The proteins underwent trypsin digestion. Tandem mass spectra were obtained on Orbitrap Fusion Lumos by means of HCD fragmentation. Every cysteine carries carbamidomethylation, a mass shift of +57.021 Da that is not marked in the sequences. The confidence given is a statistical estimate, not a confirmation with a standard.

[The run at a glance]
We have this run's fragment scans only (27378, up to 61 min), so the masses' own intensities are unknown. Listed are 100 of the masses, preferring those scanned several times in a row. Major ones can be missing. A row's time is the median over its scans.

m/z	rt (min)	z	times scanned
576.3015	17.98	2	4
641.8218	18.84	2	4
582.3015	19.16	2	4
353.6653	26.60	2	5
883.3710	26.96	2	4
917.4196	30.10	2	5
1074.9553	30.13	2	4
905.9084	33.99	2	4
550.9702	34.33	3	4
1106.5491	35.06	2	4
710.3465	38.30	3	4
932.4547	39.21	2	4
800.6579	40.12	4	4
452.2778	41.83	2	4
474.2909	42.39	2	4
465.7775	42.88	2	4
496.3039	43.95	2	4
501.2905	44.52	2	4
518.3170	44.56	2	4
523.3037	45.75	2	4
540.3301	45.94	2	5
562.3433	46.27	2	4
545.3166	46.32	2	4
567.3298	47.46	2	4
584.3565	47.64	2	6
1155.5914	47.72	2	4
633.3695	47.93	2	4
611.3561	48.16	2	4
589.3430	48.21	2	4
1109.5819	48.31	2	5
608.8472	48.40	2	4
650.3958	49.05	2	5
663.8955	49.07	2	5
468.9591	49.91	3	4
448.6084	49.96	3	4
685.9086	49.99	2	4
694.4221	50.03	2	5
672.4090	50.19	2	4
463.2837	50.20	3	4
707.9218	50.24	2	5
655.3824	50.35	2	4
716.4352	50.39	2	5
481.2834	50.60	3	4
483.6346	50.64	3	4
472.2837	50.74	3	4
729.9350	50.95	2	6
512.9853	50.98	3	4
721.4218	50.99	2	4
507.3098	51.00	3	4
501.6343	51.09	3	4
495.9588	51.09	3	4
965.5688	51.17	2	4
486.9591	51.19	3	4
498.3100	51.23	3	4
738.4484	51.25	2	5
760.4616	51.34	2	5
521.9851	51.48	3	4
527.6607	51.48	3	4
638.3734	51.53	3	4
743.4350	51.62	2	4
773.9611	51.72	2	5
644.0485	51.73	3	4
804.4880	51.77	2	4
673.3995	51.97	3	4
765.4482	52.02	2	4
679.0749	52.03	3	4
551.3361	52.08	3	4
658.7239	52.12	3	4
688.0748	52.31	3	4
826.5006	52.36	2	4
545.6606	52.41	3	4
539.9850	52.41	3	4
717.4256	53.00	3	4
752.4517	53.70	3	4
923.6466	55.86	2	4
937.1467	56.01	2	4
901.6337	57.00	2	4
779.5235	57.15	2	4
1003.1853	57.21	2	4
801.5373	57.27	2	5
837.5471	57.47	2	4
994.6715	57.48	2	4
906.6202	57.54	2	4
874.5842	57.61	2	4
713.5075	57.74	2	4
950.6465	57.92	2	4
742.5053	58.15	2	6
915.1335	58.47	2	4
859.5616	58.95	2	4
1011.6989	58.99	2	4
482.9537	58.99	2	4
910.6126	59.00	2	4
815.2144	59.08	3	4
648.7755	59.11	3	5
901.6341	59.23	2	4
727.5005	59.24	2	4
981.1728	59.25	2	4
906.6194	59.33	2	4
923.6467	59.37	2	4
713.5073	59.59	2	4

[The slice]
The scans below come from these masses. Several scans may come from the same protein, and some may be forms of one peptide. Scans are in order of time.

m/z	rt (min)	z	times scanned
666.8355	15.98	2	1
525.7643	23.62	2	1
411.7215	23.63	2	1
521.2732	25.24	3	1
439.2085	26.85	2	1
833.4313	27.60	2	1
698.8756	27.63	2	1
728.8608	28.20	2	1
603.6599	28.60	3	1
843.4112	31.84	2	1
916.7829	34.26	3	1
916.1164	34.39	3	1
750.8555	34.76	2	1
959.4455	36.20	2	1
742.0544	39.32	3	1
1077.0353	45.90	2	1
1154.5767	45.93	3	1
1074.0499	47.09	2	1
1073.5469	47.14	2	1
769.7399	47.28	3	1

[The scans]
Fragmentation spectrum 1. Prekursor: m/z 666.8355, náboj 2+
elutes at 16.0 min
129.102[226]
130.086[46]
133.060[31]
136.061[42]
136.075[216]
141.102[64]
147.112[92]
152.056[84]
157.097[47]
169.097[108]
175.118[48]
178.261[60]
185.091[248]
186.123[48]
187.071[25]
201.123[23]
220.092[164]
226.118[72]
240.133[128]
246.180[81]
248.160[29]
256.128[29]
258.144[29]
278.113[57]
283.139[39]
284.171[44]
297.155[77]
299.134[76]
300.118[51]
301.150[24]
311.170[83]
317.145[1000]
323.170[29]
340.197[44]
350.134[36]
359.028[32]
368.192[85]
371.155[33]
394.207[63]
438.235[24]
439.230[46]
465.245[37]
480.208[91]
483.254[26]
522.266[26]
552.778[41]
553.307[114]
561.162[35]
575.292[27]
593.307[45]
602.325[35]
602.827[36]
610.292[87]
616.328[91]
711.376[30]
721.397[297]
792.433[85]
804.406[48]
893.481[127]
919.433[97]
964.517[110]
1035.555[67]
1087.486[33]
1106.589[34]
Explained peaks: y1-H2O at 129.102, y9 at 919.433, y1 at 147.112, y6 at 616.328, y12^2 at 610.292, y2 at 246.180, y8 at 804.406, y1-NH3 at 130.086, y11^2 at 552.778, b11 at 1087.486, a3 at 258.144, a2 at 201.123
Putative peptide: LN(deam)GKDSTPTGDVK (prob. 0.90)

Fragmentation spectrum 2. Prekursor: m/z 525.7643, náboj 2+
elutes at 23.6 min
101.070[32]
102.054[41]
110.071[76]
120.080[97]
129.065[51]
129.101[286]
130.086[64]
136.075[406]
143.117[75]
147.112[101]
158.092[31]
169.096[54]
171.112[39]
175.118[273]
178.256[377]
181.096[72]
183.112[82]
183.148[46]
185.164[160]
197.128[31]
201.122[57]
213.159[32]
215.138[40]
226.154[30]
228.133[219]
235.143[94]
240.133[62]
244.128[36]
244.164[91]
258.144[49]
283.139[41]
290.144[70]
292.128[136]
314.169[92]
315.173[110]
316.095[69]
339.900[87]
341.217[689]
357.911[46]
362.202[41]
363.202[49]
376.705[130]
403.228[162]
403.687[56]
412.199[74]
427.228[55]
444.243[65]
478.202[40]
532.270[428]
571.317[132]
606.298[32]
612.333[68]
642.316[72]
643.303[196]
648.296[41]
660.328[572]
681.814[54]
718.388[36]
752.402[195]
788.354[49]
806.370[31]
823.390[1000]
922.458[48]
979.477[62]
Explained peaks: y6 at 823.390, y5 at 660.328, y4 at 532.270, Y immonium at 136.075, y1 at 175.118, b3 at 228.133, y5-NH3 at 643.303, y3 at 403.228, YQ internal at 292.128, y6^2 at 412.199, y5-H2O at 642.316, y2 at 290.144, y8 at 979.477, y6-NH3^2 at 403.687, b2 at 129.065, y7 at 922.458, b6 at 648.296, E immonium at 102.054, a2 at 101.070, y6-NH3 at 806.370, y1-NH3 at 158.092
Putative peptide: AGVYQELDR (prob. 0.99)

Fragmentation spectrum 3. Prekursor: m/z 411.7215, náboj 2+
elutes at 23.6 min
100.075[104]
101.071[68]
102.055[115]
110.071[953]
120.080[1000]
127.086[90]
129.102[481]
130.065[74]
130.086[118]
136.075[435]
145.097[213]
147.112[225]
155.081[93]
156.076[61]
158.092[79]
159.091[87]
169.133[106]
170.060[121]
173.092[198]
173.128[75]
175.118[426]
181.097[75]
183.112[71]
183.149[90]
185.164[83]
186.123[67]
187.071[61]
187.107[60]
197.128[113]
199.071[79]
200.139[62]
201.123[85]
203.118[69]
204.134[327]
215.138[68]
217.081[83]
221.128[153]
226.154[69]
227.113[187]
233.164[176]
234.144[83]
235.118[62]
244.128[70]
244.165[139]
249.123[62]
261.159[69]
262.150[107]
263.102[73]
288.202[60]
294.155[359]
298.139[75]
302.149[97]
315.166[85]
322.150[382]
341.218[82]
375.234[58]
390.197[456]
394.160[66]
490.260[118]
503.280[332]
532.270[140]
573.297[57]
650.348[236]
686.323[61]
Explained peaks: F immonium at 120.080, y1-H2O at 129.102, y4 at 390.197, y5 at 503.280, y2 at 204.134, y6 at 650.348, y1 at 147.112, a2 at 145.097, b2 at 173.092, y1-NH3 at 130.086, b5 at 490.260, E immonium at 102.055, b3-H2O at 302.149, b2-H2O at 155.081, y3-H2O at 315.166, y2-H2O at 186.123, y2-NH3 at 187.107
Putative peptide: ATFLGEGK (prob. 0.99)

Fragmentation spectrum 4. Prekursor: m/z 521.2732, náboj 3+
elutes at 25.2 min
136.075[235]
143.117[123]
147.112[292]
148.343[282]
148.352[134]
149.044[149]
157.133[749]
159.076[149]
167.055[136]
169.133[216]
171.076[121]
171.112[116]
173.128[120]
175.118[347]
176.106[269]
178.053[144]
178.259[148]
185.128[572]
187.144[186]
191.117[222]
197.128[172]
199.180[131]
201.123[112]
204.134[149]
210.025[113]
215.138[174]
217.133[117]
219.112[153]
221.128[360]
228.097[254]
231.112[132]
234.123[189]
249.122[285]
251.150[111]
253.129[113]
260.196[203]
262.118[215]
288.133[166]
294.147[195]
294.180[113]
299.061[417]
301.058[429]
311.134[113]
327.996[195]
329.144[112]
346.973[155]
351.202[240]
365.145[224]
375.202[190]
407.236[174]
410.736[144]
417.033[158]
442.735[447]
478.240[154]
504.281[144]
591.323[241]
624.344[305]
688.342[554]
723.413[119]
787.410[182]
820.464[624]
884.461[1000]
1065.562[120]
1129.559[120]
Explained peaks: y8 at 884.461, a2 at 157.133, y8-CH4SO at 820.464, b2 at 185.128, y6 at 688.342, y8^2 at 442.735, y6-CH4SO at 624.344, y1 at 147.112, PVGSHI internal at 591.323, y2 at 294.147, y7 at 787.410, PVGSH internal at 478.240, y8-CH4SO^2 at 410.736, y11-CH4SO at 1065.562, y11 at 1129.559, y7-CH4SO at 723.413
Putative peptide: IAFTGSTPVGSHIM(ox)K (prob. 0.99)

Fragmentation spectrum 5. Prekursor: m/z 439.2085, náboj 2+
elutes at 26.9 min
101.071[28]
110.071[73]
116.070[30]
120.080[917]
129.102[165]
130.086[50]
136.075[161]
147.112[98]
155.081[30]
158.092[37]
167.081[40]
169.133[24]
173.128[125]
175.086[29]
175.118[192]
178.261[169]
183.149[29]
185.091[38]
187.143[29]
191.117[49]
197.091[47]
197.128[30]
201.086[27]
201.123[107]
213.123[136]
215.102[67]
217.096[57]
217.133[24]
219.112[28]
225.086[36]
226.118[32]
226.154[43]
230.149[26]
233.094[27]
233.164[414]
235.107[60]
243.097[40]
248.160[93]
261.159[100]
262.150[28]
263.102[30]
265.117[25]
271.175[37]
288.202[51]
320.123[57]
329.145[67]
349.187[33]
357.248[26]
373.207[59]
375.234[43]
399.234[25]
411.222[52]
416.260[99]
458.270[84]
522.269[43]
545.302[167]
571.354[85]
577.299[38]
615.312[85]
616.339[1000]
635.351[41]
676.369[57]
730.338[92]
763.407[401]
Explained peaks: F immonium at 120.080, y1-H2O at 129.102, Y immonium at 136.075, y1 at 147.112, y2 at 248.160, y6 at 730.338, y5 at 615.312, a2 at 235.107, b3 at 320.123, y3 at 411.222, y1-NH3 at 130.086, b2 at 263.102, y2-H2O at 230.149
Putative peptide: FDGFYTK (prob. 0.99)

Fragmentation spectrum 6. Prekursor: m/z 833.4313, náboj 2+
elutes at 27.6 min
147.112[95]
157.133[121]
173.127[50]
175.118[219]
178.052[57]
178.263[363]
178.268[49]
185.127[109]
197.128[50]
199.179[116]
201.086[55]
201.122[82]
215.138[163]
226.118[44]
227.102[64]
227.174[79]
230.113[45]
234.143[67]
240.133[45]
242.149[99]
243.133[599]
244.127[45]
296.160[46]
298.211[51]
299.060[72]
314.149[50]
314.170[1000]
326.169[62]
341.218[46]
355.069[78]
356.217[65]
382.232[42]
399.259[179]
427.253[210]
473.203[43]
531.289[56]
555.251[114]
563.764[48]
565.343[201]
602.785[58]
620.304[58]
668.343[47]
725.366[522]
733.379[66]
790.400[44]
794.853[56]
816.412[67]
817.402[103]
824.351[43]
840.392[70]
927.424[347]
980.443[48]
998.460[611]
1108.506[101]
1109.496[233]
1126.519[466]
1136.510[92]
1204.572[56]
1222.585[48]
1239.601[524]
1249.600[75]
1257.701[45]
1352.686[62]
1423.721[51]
Explained peaks: b3 at 314.170, y9 at 998.460, b2 at 243.133, y11 at 1239.601, y6 at 725.366, y10 at 1126.519, y8 at 927.424, y10-NH3 at 1109.496, y1 at 175.118, b4 at 427.253, a4 at 399.259, a2 at 215.138, AI-CO internal at 157.133, IL-CO internal at 199.179, y10-NH3^2 at 555.251, AI internal at 185.127, y10-H2O at 1108.506, LQ internal at 242.149, IL internal at 227.174, b12 at 1249.600, y7 at 840.392, y12 at 1352.686, y11^2 at 620.304, y4 at 531.289, EA internal at 201.086, AIL internal at 298.211, y13 at 1423.721, y11-NH3 at 1222.585, y10^2 at 563.764, y9-H2O at 980.443, y5 at 668.343, b3-H2O at 296.160
Putative peptide: LEAILQASDGHNLER (prob. 0.99)

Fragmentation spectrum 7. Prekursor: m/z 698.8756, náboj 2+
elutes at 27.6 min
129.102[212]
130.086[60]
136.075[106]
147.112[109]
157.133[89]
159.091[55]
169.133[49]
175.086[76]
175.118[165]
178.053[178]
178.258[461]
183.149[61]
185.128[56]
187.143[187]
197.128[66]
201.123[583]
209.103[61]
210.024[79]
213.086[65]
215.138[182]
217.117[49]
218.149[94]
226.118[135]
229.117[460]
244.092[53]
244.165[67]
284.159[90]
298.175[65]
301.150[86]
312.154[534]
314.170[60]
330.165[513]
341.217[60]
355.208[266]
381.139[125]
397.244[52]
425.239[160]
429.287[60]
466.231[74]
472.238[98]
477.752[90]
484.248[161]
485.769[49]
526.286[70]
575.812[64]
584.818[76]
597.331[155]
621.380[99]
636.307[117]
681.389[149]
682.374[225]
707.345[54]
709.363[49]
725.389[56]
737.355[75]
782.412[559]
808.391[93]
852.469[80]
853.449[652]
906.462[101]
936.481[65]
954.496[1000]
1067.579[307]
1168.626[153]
Explained peaks: y9 at 954.496, y8 at 853.449, a2 at 201.123, y7 at 782.412, b3-H2O at 312.154, b3 at 330.165, b2 at 229.117, y10 at 1067.579, y3 at 355.208, y1-H2O at 129.102, LT-CO internal at 187.143, LT internal at 215.138, y4 at 484.248, b4-H2O at 425.239, y5 at 597.331, y11 at 1168.626, y1 at 147.112, y2 at 218.149, y9^2 at 477.752, y11^2 at 584.818, b5-H2O at 526.286, LT-H2O internal at 197.128, y9-H2O at 936.481, y11-H2O^2 at 575.812, HA internal at 209.103, y1-NH3 at 130.086, y6 at 725.389
Putative peptide: DLTLTAGQIEHAK (prob. 0.99)

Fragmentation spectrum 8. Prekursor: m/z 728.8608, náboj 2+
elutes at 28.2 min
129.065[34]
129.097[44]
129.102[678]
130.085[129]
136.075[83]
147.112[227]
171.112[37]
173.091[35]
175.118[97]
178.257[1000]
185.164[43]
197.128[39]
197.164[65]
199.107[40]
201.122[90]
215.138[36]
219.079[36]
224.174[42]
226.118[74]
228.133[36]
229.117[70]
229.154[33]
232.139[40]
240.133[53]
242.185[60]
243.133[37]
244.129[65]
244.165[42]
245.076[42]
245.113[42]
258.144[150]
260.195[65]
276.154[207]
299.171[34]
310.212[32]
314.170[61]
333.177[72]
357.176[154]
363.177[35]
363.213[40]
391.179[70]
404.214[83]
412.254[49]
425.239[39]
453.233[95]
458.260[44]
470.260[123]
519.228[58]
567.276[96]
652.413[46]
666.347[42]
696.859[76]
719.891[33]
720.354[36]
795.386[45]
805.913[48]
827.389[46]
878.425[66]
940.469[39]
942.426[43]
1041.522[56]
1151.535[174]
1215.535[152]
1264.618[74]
Explained peaks: y1-H2O at 129.102, y1 at 147.112, y2 at 276.154, y10-CH4SO at 1151.535, y10 at 1215.535, y2-H2O at 258.144, y1-NH3 at 130.085, y5 at 567.276, Y immonium at 136.075, y4 at 404.214, precursor-CH4SO^2 at 696.859, y11-CH4SO at 1264.618, y3 at 333.177, y8-CH4SO at 878.425, b2 at 242.185, y7 at 795.386, y8 at 942.426, y6 at 666.347, b2-H2O at 224.174, precursor-NH3^2 at 720.354
Putative peptide: KISWM(ox)EVYAGEK (prob. 0.99)

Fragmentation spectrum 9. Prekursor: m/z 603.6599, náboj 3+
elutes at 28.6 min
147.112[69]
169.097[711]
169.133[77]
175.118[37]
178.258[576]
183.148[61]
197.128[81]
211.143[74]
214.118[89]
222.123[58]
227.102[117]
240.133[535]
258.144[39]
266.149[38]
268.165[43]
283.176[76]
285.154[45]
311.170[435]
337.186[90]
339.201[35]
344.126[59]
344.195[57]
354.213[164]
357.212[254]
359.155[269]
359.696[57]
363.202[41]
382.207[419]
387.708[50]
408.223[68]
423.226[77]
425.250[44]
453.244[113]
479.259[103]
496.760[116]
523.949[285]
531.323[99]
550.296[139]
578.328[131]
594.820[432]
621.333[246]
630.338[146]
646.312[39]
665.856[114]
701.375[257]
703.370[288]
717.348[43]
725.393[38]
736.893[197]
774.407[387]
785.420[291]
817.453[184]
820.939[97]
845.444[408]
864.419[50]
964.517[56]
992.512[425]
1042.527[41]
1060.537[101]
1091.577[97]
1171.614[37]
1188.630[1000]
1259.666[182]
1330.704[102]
Explained peaks: no ion series assigned
Putative peptide: unassigned

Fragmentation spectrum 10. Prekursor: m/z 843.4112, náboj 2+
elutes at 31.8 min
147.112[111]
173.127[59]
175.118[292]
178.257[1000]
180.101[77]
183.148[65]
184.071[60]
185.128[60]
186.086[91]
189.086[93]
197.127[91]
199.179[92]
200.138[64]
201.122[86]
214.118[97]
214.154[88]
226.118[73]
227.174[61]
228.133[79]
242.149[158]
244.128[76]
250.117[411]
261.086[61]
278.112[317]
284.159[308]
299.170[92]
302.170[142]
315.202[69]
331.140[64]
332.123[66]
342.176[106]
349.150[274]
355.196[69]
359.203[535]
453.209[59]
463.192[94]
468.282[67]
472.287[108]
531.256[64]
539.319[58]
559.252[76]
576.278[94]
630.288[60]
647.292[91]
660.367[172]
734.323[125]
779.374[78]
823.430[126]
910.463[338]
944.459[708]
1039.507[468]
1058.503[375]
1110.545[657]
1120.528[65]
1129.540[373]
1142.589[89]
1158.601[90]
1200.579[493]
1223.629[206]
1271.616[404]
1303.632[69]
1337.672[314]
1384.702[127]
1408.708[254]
Explained peaks: y10 at 1110.545, y3 at 359.203, y9 at 1039.507, a2 at 250.117, y8 at 910.463, b2 at 278.112, y12 at 1337.672, STI-H2O internal at 284.159, y1 at 175.118, b3 at 349.150, y13 at 1408.708, y11 at 1223.629, y6 at 660.367, STI internal at 302.170, y7 at 823.430, y4 at 472.287, y3-NH3 at 342.176, b5 at 576.278, b4 at 463.192, ST internal at 189.086, ANL internal at 299.170, AN internal at 186.086, NL internal at 228.133, b5-NH3 at 559.252, b3-NH3 at 332.123, b3-H2O at 331.140, NL-CO internal at 200.138, b2-NH3 at 261.086, LA internal at 185.128, b6-NH3 at 630.288
Putative peptide: NYANLAESYSTIPSR (prob. 0.99)

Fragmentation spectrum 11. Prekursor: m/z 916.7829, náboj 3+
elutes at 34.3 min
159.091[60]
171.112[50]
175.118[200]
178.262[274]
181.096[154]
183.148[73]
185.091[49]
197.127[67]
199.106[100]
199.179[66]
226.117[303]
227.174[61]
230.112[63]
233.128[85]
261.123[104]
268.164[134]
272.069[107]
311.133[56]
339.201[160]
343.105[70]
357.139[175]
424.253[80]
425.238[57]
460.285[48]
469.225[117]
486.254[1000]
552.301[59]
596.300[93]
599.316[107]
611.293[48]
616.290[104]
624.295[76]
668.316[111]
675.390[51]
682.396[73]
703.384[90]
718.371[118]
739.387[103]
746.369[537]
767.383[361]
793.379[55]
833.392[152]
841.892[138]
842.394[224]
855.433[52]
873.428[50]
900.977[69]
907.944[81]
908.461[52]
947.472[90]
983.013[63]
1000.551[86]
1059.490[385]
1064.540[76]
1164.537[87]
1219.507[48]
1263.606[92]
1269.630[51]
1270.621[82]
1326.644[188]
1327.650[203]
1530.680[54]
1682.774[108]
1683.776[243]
Explained peaks: y9 at 1059.490, b8 at 767.383, y16 13C at 1683.776, y16^2 13C at 842.394, y12 13C at 1327.650, y1 at 175.118, y12 at 1326.644, PGSD internal at 357.139, y7 at 833.392, y16^2 at 841.892, GPL internal at 268.164, y6 at 718.371, b4 at 469.225, b7 at 668.316, y16 at 1682.774, a8 at 739.387, b8-CH4SO at 703.384, b10-H2O at 947.472, b11-CH4SO at 1000.551, b11 at 1064.540, y11 at 1269.630, y4 at 460.285, b6 at 611.293
Putative peptide: HAM(ox)IAAGVPTVPGSDGPLPEDEETALR as its M+2 isotope (prob. 0.98)

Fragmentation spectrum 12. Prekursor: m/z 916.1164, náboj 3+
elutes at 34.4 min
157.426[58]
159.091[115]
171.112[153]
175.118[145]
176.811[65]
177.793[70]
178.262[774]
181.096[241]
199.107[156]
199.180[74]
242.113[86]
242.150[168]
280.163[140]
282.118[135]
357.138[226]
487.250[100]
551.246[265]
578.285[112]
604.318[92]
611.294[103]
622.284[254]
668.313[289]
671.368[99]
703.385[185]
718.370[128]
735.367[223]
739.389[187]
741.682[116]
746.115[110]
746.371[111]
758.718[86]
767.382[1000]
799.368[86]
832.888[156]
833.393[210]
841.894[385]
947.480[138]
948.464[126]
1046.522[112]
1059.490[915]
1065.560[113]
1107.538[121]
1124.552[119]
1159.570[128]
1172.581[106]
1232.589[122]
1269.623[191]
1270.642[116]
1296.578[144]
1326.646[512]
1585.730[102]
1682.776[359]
Explained peaks: b8 at 767.382, y9 at 1059.490, y12 at 1326.646, y16^2 at 841.894, y16 at 1682.776, b7 at 668.313, PT-H2O internal at 181.096, PGSD internal at 357.138, y7 at 833.393, y11 at 1269.623, a8 at 739.389, b8-CH4SO at 703.385, y16-H2O^2 at 832.888, PT internal at 199.107, PT-CO internal at 171.112, y1 at 175.118, b10-H2O at 947.480, y6 at 718.370, b20-H2O^2 at 948.464, y10 at 1172.581, b6 at 611.294, y15 at 1585.730, b7-CH4SO at 604.318, PGS internal at 242.113
Putative peptide: HAM(ox)IAAGVPTVPGSDGPLPEDEETALR (prob. 0.90)

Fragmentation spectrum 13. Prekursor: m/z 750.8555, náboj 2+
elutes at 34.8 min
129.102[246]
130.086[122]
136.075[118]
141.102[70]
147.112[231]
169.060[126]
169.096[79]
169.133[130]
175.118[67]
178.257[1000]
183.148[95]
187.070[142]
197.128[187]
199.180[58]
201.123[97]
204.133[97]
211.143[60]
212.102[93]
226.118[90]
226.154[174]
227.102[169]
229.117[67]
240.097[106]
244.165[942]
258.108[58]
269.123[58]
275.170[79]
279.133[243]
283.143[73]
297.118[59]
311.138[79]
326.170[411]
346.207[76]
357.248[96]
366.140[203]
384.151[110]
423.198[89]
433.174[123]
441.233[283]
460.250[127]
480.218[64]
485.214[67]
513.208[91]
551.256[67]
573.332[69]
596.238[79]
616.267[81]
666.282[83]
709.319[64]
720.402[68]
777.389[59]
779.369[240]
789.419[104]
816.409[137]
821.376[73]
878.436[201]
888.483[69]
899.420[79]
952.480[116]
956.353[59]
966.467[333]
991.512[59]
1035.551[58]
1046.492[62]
Explained peaks: y2 at 244.165, y1-H2O at 129.102, y1 at 147.112, y2-H2O at 226.154, b2 at 187.070, b2-H2O at 169.060, DM(ox)VA internal at 433.174, y1-NH3 at 130.086, Y immonium at 136.075, y8 at 952.480, b5-H2O at 384.151, b3-H2O at 240.097, y7 at 789.419, y3 at 357.248, y8-CH4SO at 888.483, b4-H2O at 297.118, y9-CH4SO at 1035.551, b3 at 258.108
Putative peptide: EGAGSFYDM(ox)VAIPK (prob. 0.99)

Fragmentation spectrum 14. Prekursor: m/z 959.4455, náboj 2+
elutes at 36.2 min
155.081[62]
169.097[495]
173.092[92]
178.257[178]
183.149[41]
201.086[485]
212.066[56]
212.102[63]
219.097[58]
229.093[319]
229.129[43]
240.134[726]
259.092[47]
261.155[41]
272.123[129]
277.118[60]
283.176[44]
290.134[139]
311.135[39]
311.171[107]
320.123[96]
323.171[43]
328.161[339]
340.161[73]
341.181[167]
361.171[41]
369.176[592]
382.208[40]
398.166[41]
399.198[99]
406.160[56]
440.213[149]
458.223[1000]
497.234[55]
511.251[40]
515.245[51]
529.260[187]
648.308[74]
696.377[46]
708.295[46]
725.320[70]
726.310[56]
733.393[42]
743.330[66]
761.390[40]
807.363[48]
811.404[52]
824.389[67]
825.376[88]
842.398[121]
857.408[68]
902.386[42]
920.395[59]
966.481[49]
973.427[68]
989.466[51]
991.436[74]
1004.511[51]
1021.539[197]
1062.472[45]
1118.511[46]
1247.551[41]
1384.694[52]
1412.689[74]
Explained peaks: y5 at 458.223, AAP internal at 240.134, PAAE internal at 369.176, AP internal at 169.097, y2-H2O at 201.086, b3 at 328.161, b2 at 229.093, y6 at 529.260, y5-H2O at 440.213, y3 at 290.134, y3-H2O at 272.123, b9 at 842.398, AAAP internal at 311.171, b4 at 399.198, b9-NH3 at 825.376, b8-H2O at 725.320, b9-H2O at 824.389, b8 at 743.330, FE internal at 277.118, y2 at 219.097, FEE internal at 406.160, b2-NH3 at 212.066, b8-NH3 at 726.310, b10 at 989.466, EE internal at 259.092, b11 at 1118.511, y4 at 361.171, b12 at 1247.551, y6-H2O at 511.251, b3-NH3 at 311.135
Putative peptide: NNVAGGTEVFEEAAAPAAEA (prob. 0.99)

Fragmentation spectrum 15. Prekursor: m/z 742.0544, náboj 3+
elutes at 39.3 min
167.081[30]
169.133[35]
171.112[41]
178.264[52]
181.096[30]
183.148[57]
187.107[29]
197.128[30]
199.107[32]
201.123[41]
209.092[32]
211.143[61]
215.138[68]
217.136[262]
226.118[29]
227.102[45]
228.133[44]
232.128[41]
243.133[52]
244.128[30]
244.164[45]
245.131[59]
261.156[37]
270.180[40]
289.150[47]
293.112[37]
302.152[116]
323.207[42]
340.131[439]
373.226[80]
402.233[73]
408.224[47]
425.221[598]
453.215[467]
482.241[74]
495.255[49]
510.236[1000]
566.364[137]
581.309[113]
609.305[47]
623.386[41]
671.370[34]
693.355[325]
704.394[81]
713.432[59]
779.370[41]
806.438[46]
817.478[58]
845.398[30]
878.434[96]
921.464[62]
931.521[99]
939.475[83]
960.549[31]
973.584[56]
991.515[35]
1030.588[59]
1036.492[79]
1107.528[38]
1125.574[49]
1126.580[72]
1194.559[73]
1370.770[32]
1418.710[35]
Explained peaks: y10-NH3^2 at 510.236, y7 at 693.355, b9 at 931.521, b6 at 704.394, y10 at 1036.492, y12 at 1194.559, y9 at 921.464, b2-NH3 at 211.143, b10 at 1030.588, b7 at 817.478, y5 at 495.255, y4 at 408.224, y8 at 806.438, IGG internal at 228.133, y11 at 1107.528, y3 at 261.156, b14 at 1418.710, y3-NH3 at 244.128, y2-NH3 at 187.107
Putative peptide: KVAEYLIGGVSADDLPTSFGGK (prob. 0.99)

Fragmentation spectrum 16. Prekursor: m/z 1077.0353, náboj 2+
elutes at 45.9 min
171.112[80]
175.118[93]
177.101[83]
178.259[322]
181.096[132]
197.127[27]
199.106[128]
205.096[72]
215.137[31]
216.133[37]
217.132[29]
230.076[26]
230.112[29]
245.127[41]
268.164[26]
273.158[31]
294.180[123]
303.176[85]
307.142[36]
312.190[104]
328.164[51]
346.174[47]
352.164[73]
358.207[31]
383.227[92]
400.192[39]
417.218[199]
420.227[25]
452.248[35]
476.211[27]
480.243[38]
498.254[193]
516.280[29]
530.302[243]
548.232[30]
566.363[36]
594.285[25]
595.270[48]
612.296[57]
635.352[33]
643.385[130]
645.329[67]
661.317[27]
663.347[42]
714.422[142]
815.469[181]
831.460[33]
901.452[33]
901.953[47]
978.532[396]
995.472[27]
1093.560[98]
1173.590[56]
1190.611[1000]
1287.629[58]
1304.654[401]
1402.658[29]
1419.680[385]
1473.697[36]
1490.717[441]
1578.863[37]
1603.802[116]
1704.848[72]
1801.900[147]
Explained peaks: y10 at 1190.611, y13 at 1490.717, y11 at 1304.654, y8 at 978.532, y12 at 1419.680, y4 at 530.302, y3 at 417.218, PTLAD internal at 498.254, y7 at 815.469, y16 at 1801.900, y6 at 714.422, PT-H2O internal at 181.096, y5 at 643.385, PT internal at 199.106, PTL-H2O internal at 294.180, y14 at 1603.802, PTL internal at 312.190, y9 at 1093.560, y1 at 175.118, PTLA internal at 383.227, y2 at 303.176, a2 at 177.101, PT-CO internal at 171.112, b3 at 352.164, b2 at 205.096, y15 at 1704.848, y11-NH3 at 1287.629, PTLADN internal at 612.296, y10-NH3 at 1173.590, FPT-H2O internal at 328.164, FPT internal at 346.174, y16^2 13C at 901.953, b6 at 663.347, FP internal at 245.127, y3-NH3 at 400.192, y13-NH3 at 1473.697, a6 at 635.352, y16^2 at 901.452, TL internal at 215.137, PDYTA internal at 548.232, y12-NH3 at 1402.658, FP-CO internal at 217.132, PDYTAI internal at 661.317, TL-H2O internal at 197.127, DN internal at 230.076
Putative peptide: GFFPTLADNPDYTAIINQR (prob. 0.99)

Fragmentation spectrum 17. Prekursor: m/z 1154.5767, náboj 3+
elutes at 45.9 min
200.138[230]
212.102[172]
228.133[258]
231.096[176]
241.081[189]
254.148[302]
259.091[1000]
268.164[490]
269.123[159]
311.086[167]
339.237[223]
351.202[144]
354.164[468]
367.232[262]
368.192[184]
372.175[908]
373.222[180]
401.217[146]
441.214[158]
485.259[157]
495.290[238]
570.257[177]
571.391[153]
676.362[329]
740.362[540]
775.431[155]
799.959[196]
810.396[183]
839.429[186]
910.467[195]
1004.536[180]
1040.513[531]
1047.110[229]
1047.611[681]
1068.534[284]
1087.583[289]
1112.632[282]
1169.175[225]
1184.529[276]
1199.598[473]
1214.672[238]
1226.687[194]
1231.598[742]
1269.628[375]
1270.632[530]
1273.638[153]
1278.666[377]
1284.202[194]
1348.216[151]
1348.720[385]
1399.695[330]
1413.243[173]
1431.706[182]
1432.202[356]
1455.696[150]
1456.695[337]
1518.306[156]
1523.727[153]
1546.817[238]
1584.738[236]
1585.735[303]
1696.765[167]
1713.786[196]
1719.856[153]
Explained peaks: b2 at 259.091, b3 at 372.175, y24^2 at 1231.598, y6 at 740.362, PLG internal at 268.164, y24-CH4SO^2 at 1199.598, b3-H2O at 354.164, y12 at 1278.666, y28^2 13C at 1432.202, y6-CH4SO at 676.362, PGV internal at 254.148, y10 at 1068.534, AVG internal at 228.133, y12-CH4SO at 1214.672, y8 at 910.467, b2-H2O at 241.081, y7 at 839.429, NPGV internal at 368.192, y28^2 at 1431.706, y10-CH4SO at 1004.536, y4 at 570.257, a2 at 231.096, NPG internal at 269.123, y3 at 441.214, b4 at 485.259, y7-CH4SO at 775.431, PGVF internal at 401.217
Putative peptide: EELINPGVFPPGSTHSTFASNPLGTAVGLEM(ox)FK as its M+1 isotope (prob. 0.90)

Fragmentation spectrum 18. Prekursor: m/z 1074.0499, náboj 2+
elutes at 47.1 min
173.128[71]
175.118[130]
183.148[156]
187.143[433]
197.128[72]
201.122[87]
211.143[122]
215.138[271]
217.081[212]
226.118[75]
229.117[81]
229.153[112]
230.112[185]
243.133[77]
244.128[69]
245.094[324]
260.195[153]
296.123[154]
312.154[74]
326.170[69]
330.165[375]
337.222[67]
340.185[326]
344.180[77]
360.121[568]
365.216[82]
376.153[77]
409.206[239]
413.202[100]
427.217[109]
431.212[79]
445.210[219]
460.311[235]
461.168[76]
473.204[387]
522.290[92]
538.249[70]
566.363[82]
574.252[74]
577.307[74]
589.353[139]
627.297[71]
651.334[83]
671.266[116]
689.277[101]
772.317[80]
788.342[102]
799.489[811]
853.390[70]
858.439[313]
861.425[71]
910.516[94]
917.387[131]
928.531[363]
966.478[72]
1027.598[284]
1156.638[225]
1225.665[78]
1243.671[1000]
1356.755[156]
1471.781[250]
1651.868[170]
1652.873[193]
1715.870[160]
Explained peaks: y11 at 1243.671, y7 at 799.489, PM(ox)D internal at 360.121, a2 at 187.143, PM(ox)DI internal at 473.204, b3 at 330.165, y8 at 928.531, EPL internal at 340.185, PM(ox) internal at 245.094, y15^2 at 858.439, y9 at 1027.598, b2 at 215.138, y13 at 1471.781, y4 at 460.311, y10 at 1156.638, DT internal at 217.081, y15-CH4SO 13C at 1652.873, y15-CH4SO at 1651.868, y15 at 1715.870, PL-CO internal at 183.148, y12 at 1356.755, y2 at 260.195, y5 at 589.353, PL internal at 211.143, LDTP internal at 427.217, PM(ox)DISE internal at 689.277, b4-H2O at 413.202, y8-H2O at 910.516, IS internal at 201.122, LD internal at 229.117, b7-H2O at 772.317, b4 at 431.212, y11-H2O at 1225.665, M(ox)DI internal at 376.153, LE internal at 243.133, DTPM(ox) internal at 461.168, b3-H2O at 312.154, b2-H2O at 197.128, y17^2 at 966.478, IS-CO internal at 173.128, VEP internal at 326.170
Putative peptide: TLDTPM(ox)DISEVEPLESILK as its M+1 isotope (prob. 0.95)

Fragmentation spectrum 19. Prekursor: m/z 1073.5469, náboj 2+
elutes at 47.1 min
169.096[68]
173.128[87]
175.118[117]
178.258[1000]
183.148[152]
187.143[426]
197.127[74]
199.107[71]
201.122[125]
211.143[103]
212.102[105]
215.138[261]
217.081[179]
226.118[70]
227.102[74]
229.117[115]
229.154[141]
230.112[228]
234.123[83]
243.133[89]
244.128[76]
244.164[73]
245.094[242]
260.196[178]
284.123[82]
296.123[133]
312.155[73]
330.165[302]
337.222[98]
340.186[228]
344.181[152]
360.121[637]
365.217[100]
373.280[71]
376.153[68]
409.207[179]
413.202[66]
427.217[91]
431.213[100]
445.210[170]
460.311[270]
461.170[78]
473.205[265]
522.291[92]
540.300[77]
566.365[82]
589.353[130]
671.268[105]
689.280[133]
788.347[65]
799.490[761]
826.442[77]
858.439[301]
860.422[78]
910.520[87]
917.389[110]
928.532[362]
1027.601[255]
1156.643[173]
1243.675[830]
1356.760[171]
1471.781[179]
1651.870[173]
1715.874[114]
Explained peaks: y11 at 1243.675, y7 at 799.490, PM(ox)D internal at 360.121, a2 at 187.143, y8 at 928.532, b3 at 330.165, y15^2 at 858.439, y4 at 460.311, PM(ox)DI internal at 473.205, b2 at 215.138, y9 at 1027.601, PM(ox) internal at 245.094, EPL internal at 340.186, DT internal at 217.081, y13 at 1471.781, y2 at 260.196, y10 at 1156.643, y15-CH4SO at 1651.870, y12 at 1356.760, PL-CO internal at 183.148, PM(ox)DISE internal at 689.280, y5 at 589.353, IS internal at 201.122, LD internal at 229.117, y15 at 1715.874, PL internal at 211.143, b4 at 431.213, LDTP internal at 427.217, LE internal at 243.133, IS-CO internal at 173.128, y8-H2O at 910.520, DTPM(ox) internal at 461.170, PLESI internal at 540.300, y15-CH4SO^2 at 826.442, b2-H2O at 197.127, EP internal at 227.102, b3-H2O at 312.155, TP internal at 199.107, y3 at 373.280, M(ox)DI internal at 376.153, b4-H2O at 413.202
Putative peptide: TLDTPM(ox)DISEVEPLESILK (prob. 0.99)

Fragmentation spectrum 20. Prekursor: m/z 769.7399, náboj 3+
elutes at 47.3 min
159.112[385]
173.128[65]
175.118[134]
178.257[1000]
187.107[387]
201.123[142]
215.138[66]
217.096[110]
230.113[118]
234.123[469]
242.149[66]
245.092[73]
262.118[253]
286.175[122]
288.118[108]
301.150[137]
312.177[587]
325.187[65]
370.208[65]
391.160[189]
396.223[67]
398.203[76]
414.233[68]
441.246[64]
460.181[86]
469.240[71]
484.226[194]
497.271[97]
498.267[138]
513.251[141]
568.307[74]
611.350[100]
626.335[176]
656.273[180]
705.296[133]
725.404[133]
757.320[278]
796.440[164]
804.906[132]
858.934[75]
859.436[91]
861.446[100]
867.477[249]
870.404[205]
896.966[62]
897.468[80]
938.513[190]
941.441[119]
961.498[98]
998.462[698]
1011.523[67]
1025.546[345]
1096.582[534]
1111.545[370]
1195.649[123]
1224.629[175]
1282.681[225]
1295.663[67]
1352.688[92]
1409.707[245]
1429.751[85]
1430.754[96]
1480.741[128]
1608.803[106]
Explained peaks: y10 at 998.462, y2 at 312.177, b2 at 187.107, a2 at 159.112, y11 at 1111.545, y7 at 757.320, y15 at 1409.707, y8 at 870.404, y4 at 484.226, y6 at 656.273, y12 at 1224.629, VT internal at 201.123, TGAA internal at 301.150, y1 at 175.118, y18^2 at 804.906, y16 at 1480.741, b3 at 286.175, y9 at 941.441, TGA internal at 230.113, y18 at 1608.803, y19^2 at 861.446, b6-H2O at 497.271, y14 at 1352.688, y20^2 13C at 897.468, b7-H2O at 568.307, y13 at 1295.663, y23^2 at 1011.523, LT internal at 215.138, ALG internal at 242.149, VT-CO internal at 173.128, y20^2 at 896.966
Putative peptide: SVVTGAALGAAGGALLGALTGDGDHR (prob. 0.99)
Likely interfering peptide: NFESLSEAFSVASAAAVLSHNR [z=3] - b2 at 262.118, b3 at 391.160, y4 at 513.251, y5 at 626.335, y6 at 725.404, y7 at 796.440, y8 at 867.477, y9 at 938.513, y10 at 1025.546, y11 at 1096.582, y12 at 1195.649, y13 at 1282.681, y14 at 1429.751

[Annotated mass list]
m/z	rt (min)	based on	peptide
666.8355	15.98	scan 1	LN(deam)GKDSTPTGDVK
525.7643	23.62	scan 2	AGVYQELDR
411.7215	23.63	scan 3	ATFLGEGK
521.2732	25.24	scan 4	IAFTGSTPVGSHIM(ox)K
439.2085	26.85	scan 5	FDGFYTK
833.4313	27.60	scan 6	LEAILQASDGHNLER
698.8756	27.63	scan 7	DLTLTAGQIEHAK
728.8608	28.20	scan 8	KISWM(ox)EVYAGEK
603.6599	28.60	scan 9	unassigned
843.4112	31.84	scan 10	NYANLAESYSTIPSR
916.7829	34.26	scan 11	HAM(ox)IAAGVPTVPGSDGPLPEDEETALR as its M+2 isotope
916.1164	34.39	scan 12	HAM(ox)IAAGVPTVPGSDGPLPEDEETALR
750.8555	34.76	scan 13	EGAGSFYDM(ox)VAIPK
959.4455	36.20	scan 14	NNVAGGTEVFEEAAAPAAEA
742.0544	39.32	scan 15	KVAEYLIGGVSADDLPTSFGGK
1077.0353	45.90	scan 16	GFFPTLADNPDYTAIINQR
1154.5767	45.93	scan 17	EELINPGVFPPGSTHSTFASNPLGTAVGLEM(ox)FK as its M+1 isotope
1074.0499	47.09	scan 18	TLDTPM(ox)DISEVEPLESILK as its M+1 isotope
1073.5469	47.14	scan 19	TLDTPM(ox)DISEVEPLESILK
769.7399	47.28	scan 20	SVVTGAALGAAGGALLGALTGDGDHR